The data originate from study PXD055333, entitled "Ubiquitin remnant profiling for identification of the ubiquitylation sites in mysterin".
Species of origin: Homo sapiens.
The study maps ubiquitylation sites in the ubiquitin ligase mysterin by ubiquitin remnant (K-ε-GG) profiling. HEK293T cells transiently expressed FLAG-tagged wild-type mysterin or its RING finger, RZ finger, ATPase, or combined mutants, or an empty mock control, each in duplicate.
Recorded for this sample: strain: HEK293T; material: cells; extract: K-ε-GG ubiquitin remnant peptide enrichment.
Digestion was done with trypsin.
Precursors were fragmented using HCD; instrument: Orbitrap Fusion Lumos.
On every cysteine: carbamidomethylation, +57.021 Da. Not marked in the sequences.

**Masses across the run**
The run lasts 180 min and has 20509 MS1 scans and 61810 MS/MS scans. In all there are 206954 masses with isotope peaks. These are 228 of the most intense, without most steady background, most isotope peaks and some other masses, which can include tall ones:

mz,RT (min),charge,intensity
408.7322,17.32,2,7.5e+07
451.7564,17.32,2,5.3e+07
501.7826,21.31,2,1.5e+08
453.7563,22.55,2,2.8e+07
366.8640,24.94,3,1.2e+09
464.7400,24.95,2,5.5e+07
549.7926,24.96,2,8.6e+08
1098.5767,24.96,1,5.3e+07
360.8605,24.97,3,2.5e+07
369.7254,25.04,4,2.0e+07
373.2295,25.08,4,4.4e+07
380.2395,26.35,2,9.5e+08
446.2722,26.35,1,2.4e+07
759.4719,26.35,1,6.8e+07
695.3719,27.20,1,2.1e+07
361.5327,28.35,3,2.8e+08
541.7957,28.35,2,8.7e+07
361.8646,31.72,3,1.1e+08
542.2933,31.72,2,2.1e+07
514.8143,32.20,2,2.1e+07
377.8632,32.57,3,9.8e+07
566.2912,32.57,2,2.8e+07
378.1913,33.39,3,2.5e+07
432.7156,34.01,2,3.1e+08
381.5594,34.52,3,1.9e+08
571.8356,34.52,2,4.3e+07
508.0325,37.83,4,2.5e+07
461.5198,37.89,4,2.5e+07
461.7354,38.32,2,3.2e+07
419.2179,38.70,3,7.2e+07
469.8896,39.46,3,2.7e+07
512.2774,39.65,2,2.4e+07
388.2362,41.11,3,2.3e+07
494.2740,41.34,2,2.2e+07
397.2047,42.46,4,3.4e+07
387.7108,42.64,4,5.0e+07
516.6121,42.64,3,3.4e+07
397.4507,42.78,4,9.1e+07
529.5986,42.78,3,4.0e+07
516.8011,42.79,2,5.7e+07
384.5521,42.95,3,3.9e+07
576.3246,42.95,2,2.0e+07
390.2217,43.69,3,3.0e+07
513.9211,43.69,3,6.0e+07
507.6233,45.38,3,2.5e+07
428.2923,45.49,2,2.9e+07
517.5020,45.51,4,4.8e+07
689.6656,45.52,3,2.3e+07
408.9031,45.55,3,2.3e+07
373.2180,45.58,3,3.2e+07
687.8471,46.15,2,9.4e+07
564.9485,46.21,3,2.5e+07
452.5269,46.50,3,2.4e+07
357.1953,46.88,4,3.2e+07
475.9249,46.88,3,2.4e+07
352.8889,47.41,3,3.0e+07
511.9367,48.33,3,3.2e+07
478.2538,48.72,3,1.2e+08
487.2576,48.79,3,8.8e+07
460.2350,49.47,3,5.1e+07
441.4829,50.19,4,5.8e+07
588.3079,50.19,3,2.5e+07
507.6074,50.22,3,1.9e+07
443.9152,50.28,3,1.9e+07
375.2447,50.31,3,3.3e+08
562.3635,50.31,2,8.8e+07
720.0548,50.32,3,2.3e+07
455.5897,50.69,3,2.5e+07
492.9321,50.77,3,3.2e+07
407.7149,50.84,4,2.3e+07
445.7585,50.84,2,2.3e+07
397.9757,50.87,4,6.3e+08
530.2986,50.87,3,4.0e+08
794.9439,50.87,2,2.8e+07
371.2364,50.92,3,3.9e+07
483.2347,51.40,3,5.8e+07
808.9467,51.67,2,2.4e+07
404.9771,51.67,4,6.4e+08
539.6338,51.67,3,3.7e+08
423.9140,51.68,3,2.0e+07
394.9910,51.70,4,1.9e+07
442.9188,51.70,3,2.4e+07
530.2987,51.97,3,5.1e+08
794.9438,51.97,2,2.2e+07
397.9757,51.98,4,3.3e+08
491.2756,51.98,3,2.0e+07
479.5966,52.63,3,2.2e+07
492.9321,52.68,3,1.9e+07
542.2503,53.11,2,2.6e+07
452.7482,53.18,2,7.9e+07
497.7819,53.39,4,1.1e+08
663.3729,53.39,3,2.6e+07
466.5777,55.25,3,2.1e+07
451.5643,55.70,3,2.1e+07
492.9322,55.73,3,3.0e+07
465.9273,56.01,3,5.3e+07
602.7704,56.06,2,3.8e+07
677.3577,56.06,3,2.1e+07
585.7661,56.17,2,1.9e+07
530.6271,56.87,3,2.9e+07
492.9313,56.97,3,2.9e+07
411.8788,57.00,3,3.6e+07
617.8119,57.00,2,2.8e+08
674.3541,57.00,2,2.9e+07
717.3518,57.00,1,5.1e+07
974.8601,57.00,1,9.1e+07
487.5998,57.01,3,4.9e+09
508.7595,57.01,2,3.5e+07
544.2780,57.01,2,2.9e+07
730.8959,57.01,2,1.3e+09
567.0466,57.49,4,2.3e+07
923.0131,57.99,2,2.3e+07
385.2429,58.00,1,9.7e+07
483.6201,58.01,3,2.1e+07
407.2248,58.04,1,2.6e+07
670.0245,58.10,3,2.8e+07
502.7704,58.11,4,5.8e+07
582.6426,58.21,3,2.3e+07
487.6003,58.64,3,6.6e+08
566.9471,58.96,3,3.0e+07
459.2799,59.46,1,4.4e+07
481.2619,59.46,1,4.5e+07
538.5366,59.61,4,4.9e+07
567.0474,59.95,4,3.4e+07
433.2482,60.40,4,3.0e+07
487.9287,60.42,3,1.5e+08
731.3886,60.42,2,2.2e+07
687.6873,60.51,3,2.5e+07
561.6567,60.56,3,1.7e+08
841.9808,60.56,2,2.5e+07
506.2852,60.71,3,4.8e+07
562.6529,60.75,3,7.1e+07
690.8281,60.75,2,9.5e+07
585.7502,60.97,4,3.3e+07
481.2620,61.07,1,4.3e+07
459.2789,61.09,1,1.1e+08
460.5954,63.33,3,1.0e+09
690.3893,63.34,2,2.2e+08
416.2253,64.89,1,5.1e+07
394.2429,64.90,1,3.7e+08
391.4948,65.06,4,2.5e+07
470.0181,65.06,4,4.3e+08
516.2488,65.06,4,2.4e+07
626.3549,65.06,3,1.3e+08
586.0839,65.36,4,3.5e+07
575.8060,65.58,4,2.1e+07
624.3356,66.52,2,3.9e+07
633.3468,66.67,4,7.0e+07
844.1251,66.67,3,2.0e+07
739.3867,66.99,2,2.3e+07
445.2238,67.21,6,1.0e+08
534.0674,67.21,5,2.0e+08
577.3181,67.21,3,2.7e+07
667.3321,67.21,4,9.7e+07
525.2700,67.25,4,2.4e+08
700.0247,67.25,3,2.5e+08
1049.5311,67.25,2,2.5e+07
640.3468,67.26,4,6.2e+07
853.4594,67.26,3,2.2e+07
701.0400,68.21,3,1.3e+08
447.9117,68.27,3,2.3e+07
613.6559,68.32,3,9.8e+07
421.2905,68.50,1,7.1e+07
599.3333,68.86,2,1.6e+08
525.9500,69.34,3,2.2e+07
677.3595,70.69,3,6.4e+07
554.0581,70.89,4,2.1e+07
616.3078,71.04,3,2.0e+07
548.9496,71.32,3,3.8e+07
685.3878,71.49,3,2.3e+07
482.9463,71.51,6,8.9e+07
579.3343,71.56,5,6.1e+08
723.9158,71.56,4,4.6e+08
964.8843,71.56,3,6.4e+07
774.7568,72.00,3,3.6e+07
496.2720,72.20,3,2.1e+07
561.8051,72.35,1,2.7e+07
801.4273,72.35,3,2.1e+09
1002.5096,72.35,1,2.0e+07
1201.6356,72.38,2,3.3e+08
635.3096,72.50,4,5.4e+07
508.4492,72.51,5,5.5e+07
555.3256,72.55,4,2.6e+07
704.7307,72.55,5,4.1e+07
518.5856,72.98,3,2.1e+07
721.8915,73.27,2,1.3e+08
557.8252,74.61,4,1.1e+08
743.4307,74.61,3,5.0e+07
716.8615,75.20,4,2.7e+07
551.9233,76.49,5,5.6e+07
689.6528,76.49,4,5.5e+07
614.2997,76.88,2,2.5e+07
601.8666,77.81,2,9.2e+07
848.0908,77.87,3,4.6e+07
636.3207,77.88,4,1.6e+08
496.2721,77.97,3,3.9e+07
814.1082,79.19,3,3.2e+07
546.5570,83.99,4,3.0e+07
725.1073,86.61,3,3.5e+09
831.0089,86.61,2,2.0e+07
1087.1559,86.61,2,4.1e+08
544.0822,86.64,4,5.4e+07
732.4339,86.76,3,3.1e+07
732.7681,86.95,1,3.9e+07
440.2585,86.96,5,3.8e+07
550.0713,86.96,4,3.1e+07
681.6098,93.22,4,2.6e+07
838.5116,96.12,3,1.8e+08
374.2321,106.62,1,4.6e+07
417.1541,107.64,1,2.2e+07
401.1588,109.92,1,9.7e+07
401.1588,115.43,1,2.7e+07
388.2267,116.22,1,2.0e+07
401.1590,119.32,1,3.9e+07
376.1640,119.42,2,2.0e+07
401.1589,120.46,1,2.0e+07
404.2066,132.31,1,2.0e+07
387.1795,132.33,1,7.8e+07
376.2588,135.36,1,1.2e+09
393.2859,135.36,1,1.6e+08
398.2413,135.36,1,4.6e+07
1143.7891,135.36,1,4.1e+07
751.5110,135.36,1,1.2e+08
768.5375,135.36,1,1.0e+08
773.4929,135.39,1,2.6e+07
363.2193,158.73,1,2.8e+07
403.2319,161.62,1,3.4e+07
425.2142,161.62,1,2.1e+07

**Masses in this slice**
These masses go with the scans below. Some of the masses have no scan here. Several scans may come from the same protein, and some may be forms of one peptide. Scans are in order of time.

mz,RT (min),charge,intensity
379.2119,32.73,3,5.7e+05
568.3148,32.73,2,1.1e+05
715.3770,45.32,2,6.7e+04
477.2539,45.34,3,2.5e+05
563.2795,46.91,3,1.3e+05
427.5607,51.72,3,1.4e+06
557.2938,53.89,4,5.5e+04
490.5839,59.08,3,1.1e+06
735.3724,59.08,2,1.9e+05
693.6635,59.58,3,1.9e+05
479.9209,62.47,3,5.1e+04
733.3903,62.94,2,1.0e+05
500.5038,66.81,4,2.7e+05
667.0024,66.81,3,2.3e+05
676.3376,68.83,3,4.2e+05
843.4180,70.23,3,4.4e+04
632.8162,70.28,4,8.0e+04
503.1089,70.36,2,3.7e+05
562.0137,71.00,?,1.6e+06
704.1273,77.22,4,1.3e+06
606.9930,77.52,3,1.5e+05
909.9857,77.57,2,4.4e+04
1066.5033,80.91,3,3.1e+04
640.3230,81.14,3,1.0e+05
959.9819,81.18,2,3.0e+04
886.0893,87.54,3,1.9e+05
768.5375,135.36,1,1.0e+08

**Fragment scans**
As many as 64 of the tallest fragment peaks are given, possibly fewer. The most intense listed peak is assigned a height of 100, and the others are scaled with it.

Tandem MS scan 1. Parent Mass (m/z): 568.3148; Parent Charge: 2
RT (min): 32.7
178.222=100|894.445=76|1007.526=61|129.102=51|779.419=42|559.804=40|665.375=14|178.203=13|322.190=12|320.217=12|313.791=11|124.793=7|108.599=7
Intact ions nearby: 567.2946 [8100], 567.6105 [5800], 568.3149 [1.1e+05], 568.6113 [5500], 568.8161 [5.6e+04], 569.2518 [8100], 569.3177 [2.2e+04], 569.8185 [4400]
Proposed peptides:
* KLDNTK[GG]FR 99%
Peak labels:
* 322.190 = y2
* 559.804 = parent-NH3^2
* 665.375 = y4
* 779.419 = y5
* 894.445 = y6
* 1007.526 = y7

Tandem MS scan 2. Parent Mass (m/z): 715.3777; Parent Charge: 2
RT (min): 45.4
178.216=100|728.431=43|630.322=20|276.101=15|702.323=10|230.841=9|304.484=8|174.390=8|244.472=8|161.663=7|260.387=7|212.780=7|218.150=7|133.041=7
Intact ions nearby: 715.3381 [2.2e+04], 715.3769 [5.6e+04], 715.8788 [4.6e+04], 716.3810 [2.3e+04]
Proposed peptides:
* GLCEK[GG]PLASAAAK 90%
Peak labels:
* 218.150 = y2
* 630.322 = y11^2
* 702.323 = b5
* 728.431 = y8

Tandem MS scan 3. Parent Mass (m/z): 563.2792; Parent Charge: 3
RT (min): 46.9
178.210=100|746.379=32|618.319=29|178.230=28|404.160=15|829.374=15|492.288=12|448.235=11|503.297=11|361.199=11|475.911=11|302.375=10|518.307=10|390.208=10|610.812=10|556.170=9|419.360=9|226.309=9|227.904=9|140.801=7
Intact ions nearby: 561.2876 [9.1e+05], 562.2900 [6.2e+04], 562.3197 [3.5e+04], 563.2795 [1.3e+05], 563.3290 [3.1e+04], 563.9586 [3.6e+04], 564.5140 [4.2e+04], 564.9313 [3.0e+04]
Proposed peptides:
* AK[GG]EEQELQDIQSR 90%
Peak labels:
* 390.208 = y3
* 503.297 = y4
* 618.319 = y5
* 746.379 = y6
* 829.374 = b6

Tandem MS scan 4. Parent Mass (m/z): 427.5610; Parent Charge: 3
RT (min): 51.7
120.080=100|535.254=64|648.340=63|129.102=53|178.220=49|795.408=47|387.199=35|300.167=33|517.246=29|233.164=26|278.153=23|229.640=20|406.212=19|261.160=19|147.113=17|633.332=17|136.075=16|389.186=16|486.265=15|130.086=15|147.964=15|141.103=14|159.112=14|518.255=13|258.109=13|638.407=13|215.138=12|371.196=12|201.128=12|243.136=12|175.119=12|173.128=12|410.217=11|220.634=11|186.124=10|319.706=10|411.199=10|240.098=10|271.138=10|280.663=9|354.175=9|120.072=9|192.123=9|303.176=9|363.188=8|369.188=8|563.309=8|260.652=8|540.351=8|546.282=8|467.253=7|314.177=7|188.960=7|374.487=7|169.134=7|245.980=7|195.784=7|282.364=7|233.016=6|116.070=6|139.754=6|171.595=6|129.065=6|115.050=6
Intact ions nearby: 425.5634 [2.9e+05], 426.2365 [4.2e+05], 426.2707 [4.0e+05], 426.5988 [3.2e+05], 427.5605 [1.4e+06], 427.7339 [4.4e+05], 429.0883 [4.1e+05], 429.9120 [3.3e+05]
Proposed peptides:
* GK[GG]SVFLEQMK 99%
Peak labels:
* 120.080 = imm. F
* 129.102 = y1-H2O
* 130.086 = y1-NH3
* 147.113 = y1
* 215.138 = internal LE-CO
* 233.164 = internal FL-CO
* 240.098 = internal EQ-H2O
* 243.136 = internal LE
* 258.109 = internal EQ
* 261.160 = internal FL
* 278.153 = y2
* 300.167 = b2
* 369.188 = b3-H2O
* 387.199 = b3
* 389.186 = y3-NH3
* 406.212 = y3
* 486.265 = b4
* 517.246 = y4-H2O
* 535.254 = y4
* 633.332 = b5
* 648.340 = y5
* 795.408 = y6

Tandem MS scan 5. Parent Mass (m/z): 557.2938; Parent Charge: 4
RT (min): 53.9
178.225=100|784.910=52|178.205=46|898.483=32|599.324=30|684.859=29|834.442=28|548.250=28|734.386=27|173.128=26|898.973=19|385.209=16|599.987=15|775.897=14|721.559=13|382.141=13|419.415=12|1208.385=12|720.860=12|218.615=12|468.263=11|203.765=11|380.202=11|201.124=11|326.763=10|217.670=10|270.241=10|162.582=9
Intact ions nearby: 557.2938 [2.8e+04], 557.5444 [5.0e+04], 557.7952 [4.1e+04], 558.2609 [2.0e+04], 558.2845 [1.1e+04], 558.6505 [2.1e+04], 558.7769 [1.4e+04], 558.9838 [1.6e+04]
Proposed peptides:
* ETTVGAVTVTHK[GG]QLTDFHK 75%
* ETTVGAVTVTHKQLTDFHK[GG] 15%
Too few site-determining ions to place the modification firmly.
Peak labels under the best match:
* 599.324 = y15^3
* 684.859 = y10^2
* 734.386 = y11^2
* 775.897 = y12-H2O^2
* 784.910 = y12^2
* 834.442 = y13^2
* 898.483 = y15^2

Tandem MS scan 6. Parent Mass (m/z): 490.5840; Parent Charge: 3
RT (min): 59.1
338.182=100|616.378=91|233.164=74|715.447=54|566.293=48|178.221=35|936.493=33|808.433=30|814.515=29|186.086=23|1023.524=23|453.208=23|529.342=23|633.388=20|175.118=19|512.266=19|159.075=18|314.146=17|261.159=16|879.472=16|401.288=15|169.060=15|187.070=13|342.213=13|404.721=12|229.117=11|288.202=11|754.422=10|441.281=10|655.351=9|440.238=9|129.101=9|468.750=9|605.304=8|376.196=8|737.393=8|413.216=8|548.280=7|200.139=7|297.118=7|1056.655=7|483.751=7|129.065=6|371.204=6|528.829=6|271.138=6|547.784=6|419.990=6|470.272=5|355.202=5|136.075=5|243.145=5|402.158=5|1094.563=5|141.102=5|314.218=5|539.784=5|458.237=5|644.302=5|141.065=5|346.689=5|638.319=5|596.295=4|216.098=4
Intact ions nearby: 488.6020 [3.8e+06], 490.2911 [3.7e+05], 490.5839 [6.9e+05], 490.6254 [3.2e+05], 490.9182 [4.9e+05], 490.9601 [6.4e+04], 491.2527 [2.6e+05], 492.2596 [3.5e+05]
Proposed peptides:
* FLDASGAK[GG]LDYR 99%
Peak labels:
* 129.065 = internal GA
* 136.075 = imm. Y
* 141.065 = internal AS-H2O
* 159.075 = internal AS
* 175.118 = y1
* 187.070 = internal DA
* 216.098 = internal ASG
* 229.117 = internal LD
* 233.164 = a2
* 261.159 = b2
* 338.182 = y2
* 371.204 = internal GAK[GG]
* 404.721 = y5^2
* 440.238 = y6^2
* 453.208 = y3
* 458.237 = internal SGAK[GG]
* 468.750 = y7^2
* 512.266 = y8^2
* 547.784 = y9^2
* 548.280 = y4-H2O
* 566.293 = y4
* 596.295 = y10-H2O^2
* 605.304 = y10^2
* 644.302 = b7-H2O
* 808.433 = y5
* 879.472 = y6
* 936.493 = y7
* 1023.524 = y8
* 1094.563 = y9

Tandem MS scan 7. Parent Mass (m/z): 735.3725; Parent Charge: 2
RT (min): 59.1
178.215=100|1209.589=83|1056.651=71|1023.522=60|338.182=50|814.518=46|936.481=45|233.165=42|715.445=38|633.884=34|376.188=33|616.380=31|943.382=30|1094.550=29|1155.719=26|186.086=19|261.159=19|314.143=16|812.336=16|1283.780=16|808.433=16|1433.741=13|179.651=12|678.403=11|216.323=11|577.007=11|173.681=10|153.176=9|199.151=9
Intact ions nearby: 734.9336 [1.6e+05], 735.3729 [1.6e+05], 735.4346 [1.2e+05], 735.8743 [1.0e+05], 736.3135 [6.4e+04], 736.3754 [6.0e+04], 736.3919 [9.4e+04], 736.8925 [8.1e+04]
The same neutral mass as scan 6, at another charge and at about the same time. The peaks in common include scan 6's b2, y2, y5, y7, y8 and y9.
Proposed peptides:
* FLDASGAK[GG]LDYR 99%
Peak labels:
* 233.165 = a2
* 261.159 = b2
* 338.182 = y2
* 376.188 = b3
* 808.433 = y5
* 936.481 = y7
* 1023.522 = y8
* 1094.550 = y9
* 1209.589 = y10

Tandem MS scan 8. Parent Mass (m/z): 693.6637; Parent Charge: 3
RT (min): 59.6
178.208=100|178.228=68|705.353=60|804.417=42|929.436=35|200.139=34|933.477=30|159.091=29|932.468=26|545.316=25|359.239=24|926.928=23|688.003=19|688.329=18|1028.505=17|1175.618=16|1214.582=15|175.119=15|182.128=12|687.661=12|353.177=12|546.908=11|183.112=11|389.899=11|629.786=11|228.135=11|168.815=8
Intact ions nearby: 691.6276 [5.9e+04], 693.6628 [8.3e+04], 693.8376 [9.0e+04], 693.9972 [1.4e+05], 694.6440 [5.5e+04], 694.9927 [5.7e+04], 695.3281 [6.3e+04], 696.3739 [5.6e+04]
Proposed peptides:
* QVTSAEECK[GG]QVCWALR 90%
Peak labels:
* 159.091 = imm. W
* 175.119 = y1
* 200.139 = a2
* 228.135 = b2
* 353.177 = y5^2
* 359.239 = y3
* 545.316 = y4
* 687.661 = parent-H2O^3
* 688.329 = y5-NH3
* 705.353 = y5
* 804.417 = y6
* 932.468 = y7
* 933.477 = y7+i

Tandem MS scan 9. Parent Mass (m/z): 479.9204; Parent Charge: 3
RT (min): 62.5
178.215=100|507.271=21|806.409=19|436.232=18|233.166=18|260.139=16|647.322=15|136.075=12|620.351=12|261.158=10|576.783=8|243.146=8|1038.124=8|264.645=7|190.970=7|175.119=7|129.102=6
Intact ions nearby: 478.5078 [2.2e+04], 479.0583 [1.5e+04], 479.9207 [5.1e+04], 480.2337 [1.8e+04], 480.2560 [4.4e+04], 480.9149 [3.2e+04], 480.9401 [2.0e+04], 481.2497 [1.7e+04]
Proposed peptides:
* FLEK[GG]GELANFR 99%
Peak labels:
* 175.119 = y1
* 233.166 = a2
* 243.146 = b2-H2O
* 261.158 = b2
* 436.232 = y3
* 507.271 = y4
* 620.351 = y5
* 806.409 = y7

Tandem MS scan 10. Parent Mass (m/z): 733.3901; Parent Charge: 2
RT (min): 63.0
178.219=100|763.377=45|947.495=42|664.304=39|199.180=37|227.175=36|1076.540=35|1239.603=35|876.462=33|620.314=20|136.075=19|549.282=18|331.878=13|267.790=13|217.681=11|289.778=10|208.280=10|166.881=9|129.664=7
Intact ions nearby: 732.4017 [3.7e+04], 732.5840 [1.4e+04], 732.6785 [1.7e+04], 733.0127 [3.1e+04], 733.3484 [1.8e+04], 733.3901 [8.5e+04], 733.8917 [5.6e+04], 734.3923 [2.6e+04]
Proposed peptides:
* LLYEALVDCK[GG]K 75%
* LLYEALVDCKK[GG] 25%
Too few site-determining ions to place the modification firmly.
Peak labels under the best match:
* 136.075 = imm. Y
* 199.180 = a2
* 227.175 = b2
* 549.282 = y3
* 664.304 = y4
* 763.377 = y5
* 876.462 = y6
* 947.495 = y7
* 1076.540 = y8
* 1239.603 = y9

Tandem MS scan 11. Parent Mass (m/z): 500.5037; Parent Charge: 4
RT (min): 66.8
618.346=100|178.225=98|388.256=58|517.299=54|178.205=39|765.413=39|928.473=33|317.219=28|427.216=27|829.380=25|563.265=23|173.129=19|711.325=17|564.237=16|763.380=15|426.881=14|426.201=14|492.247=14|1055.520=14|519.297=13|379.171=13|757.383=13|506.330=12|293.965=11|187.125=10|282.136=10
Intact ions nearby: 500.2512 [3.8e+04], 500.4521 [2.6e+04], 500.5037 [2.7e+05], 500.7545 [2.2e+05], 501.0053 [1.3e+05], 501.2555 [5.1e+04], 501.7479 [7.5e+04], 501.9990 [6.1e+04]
Proposed peptides:
* QSVEHFTK[GG]YFTEAGLK 90%
Peak labels:
* 282.136 = b5-H2O^2
* 317.219 = y3
* 388.256 = y4
* 426.201 = b4-H2O
* 517.299 = y5
* 564.237 = b5-NH3
* 618.346 = y6
* 765.413 = y7
* 829.380 = b7
* 928.473 = y8

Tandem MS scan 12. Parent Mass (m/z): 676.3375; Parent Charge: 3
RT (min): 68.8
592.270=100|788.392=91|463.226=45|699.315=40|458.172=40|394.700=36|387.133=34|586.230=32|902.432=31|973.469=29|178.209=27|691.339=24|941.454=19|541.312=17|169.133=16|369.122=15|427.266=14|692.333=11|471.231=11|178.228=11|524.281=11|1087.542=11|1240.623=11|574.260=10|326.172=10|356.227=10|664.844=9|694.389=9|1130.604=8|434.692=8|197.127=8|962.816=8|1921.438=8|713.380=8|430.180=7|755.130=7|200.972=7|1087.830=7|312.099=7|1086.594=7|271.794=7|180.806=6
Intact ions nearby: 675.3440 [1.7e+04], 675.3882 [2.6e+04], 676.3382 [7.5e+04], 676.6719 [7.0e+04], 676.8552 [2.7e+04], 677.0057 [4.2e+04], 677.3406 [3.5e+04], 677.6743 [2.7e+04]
Proposed peptides:
* [Gln->pyro-Glu]-QMSGAQIK[GG]IANPVEGSSGR 99%
Peak labels:
* 169.133 = internal PV-CO
* 197.127 = internal PV
* 312.099 = b3-H2O
* 326.172 = internal PVE
* 369.122 = b4-H2O
* 387.133 = b4
* 394.700 = y8^2
* 427.266 = internal K[GG]IA
* 430.180 = a5
* 458.172 = b5
* 463.226 = y5
* 471.231 = b8^2
* 541.312 = internal K[GG]IAN
* 574.260 = y6-H2O
* 586.230 = b6
* 592.270 = y6
* 691.339 = y7
* 699.315 = b7
* 788.392 = y8
* 902.432 = y9
* 941.454 = b8
* 973.469 = y10

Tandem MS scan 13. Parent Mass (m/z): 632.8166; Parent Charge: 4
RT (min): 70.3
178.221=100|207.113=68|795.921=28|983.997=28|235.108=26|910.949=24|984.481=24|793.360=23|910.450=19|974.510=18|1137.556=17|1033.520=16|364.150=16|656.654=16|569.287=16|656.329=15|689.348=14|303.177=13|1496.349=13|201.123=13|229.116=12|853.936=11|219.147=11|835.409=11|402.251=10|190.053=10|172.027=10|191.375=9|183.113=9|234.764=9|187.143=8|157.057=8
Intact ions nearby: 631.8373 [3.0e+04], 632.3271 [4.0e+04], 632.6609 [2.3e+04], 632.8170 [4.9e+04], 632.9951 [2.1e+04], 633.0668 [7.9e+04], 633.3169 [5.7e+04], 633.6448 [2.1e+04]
Proposed peptides:
* SFEVVFNDPEKVYGSGEK[GG]VAGR 90%
Peak labels:
* 207.113 = a2
* 235.108 = b2
* 303.177 = y3
* 364.150 = b3
* 402.251 = y4
* 569.287 = y10^2
* 656.329 = y17^3
* 689.348 = y18^3
* 795.921 = y14^2
* 910.450 = y16^2
* 910.949 = y16^2+i
* 974.510 = y9
* 983.997 = y17^2
* 1033.520 = y18^2
* 1137.556 = y10

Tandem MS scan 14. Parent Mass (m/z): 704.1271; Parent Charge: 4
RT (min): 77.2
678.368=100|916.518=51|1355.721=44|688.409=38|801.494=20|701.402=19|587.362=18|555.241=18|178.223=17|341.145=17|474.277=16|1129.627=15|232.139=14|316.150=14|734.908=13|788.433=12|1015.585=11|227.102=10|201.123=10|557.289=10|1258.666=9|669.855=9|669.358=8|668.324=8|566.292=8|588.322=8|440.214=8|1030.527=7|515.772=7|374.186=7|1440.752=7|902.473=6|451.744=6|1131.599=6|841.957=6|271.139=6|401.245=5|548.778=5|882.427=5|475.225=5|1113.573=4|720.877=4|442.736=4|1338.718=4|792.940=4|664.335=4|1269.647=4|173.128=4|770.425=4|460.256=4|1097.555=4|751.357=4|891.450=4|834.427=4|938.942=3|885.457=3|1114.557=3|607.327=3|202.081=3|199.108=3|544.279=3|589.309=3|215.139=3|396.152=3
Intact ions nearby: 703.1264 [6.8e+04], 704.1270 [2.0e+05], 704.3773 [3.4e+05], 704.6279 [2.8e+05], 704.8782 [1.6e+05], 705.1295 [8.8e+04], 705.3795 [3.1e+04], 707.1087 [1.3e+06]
Proposed peptides: no peptide assigned

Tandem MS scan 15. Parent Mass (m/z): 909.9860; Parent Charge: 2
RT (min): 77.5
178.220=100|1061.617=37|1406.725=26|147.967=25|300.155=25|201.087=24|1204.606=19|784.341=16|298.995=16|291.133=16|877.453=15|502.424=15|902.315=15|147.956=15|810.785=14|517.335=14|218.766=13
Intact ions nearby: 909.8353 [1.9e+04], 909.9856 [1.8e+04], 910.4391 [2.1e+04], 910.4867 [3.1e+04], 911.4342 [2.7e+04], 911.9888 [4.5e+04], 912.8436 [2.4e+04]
Proposed peptides:
* AEVLSEEPILK[GG]WYK 65%
* AEVLSEEPILKWYK[GG] 25%
Too few site-determining ions to place the modification firmly.
Peak labels under the best match:
* 201.087 = b2
* 300.155 = b3
* 1061.617 = y7
* 1406.725 = y10

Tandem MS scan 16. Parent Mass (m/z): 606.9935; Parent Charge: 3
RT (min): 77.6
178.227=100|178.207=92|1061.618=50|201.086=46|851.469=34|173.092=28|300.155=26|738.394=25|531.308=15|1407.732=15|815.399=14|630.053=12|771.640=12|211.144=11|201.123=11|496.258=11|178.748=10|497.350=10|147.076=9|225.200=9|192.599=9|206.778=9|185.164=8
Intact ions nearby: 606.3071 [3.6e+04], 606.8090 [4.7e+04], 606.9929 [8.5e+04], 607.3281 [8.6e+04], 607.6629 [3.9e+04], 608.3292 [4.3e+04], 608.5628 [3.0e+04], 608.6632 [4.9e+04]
Proposed peptides:
* AEVLSEEPILK[GG]WYK 90%
Peak labels:
* 147.076 = y2-NH3^2
* 173.092 = a2
* 201.086 = b2
* 201.123 = internal LS
* 211.144 = internal PI
* 300.155 = b3
* 496.258 = y3
* 531.308 = y7^2
* 738.394 = y4
* 851.469 = y5
* 1061.618 = y7

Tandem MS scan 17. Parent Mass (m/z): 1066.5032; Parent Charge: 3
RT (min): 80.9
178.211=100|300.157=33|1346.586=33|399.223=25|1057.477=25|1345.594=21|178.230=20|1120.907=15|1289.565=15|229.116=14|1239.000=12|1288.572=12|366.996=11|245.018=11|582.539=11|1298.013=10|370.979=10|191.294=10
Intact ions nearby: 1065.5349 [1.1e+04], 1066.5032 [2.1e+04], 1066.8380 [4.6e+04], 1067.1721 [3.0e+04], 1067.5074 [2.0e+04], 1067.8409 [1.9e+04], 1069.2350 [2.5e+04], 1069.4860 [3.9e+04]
Proposed peptides:
* DLAVVTQSAEAPAEEDLLGPNCYYDK[GG]SK 55%
Peak labels:
* 229.116 = b2
* 300.157 = b3
* 399.223 = b4
* 1288.572 = y9
* 1289.565 = y9+i
* 1345.594 = y10

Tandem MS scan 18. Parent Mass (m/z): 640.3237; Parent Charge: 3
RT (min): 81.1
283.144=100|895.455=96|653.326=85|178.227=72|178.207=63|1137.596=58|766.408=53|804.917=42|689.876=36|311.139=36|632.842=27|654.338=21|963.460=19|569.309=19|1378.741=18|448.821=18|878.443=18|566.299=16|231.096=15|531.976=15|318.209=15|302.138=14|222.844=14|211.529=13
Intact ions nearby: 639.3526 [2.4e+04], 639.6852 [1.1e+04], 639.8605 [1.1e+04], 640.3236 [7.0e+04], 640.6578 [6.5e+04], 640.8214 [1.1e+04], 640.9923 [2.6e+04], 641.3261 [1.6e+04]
Proposed peptides:
* YFTEAGLK[GG]ELSEYVR 99%
Peak labels:
* 231.096 = internal TE
* 283.144 = a2
* 302.138 = internal TEA
* 311.139 = b2
* 566.299 = y4
* 569.309 = y8^2
* 653.326 = y5
* 689.876 = y11^2
* 766.408 = y6
* 804.917 = y13^2
* 878.443 = y14^2
* 895.455 = y7
* 1137.596 = y8
* 1378.741 = y11

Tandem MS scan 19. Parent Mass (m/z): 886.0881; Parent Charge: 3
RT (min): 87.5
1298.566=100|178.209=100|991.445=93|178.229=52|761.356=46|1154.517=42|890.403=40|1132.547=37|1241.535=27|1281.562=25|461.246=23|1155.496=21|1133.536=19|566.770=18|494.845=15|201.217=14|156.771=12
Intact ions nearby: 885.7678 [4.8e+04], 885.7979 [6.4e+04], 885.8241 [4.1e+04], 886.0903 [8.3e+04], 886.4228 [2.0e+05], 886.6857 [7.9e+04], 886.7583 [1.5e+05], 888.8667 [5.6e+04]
Proposed peptides:
* SDAASK[GG]VMVELLGSYTEDNASQAR 90%
Peak labels:
* 461.246 = y4
* 566.770 = b10^2
* 761.356 = y7
* 890.403 = y8
* 991.445 = y9
* 1132.547 = b10
* 1154.517 = y10
* 1241.535 = y11
* 1298.566 = y12

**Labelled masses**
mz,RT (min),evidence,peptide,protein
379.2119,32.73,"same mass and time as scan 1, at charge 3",KLDNTK[GG]FR,SRSF1
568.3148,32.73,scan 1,KLDNTK[GG]FR,SRSF1
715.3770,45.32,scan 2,GLCEK[GG]PLASAAAK,TNPO3
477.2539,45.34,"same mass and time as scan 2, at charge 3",GLCEK[GG]PLASAAAK,TNPO3
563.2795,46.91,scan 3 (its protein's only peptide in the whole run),AK[GG]EEQELQDIQSR,GPM6B (rests on one peptide)
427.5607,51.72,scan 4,GK[GG]SVFLEQMK,BZW1
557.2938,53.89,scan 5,ETTVGAVTVTHK[GG]QLTDFHK (site uncertain),TNPO3
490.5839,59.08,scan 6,FLDASGAK[GG]LDYR,BZW1
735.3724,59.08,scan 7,FLDASGAK[GG]LDYR,BZW1
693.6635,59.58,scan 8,QVTSAEECK[GG]QVCWALR,TNPO3
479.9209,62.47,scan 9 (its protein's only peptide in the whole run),FLEK[GG]GELANFR,ARFGEF1 (or a close relative) (rests on one peptide)
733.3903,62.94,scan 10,LLYEALVDCK[GG]K (site uncertain),EIF3M
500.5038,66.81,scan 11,QSVEHFTK[GG]YFTEAGLK,BZW1
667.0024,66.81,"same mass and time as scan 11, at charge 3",QSVEHFTK[GG]YFTEAGLK,BZW1
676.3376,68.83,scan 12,[Gln->pyro-Glu]-QMSGAQIK[GG]IANPVEGSSGR,PCBP1
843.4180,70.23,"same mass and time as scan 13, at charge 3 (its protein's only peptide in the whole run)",SFEVVFNDPEKVYGSGEK[GG]VAGR,TXNIP (rests on one peptide)
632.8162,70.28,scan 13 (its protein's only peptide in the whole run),SFEVVFNDPEKVYGSGEK[GG]VAGR,TXNIP (rests on one peptide)
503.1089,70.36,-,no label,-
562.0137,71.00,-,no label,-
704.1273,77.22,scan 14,no label,-
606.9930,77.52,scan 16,AEVLSEEPILK[GG]WYK,BZW1
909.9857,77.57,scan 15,AEVLSEEPILK[GG]WYK (site uncertain),BZW1
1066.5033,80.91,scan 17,DLAVVTQSAEAPAEEDLLGPNCYYDK[GG]SK (uncertain),"LSM14B, if the peptide is right"
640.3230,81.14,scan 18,YFTEAGLK[GG]ELSEYVR,BZW1
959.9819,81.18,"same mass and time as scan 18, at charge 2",YFTEAGLK[GG]ELSEYVR,BZW1
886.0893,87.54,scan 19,SDAASK[GG]VMVELLGSYTEDNASQAR,EIF3M
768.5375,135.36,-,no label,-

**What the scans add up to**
- Scans 2, 5 and 8: 3 peptides of Transportin-3 (TNPO3, Q9Y5L0). These scans cover residues 509-521 and 882-916 of its 923 residues.
- Scans 4, 6, 7, 11, 15, 16 and 18: 5 peptides of eIF5-mimic protein 2 (BZW1, Q7L1Q6). These scans cover residues 53-64, 224-246, 369-382 and 389-398 of its 419 residues.
- Scans 10 and 19: 2 peptides of Eukaryotic translation initiation factor 3 subunit M (EIF3M, Q7L2H7). These scans cover residues 167-201 of its 374 residues.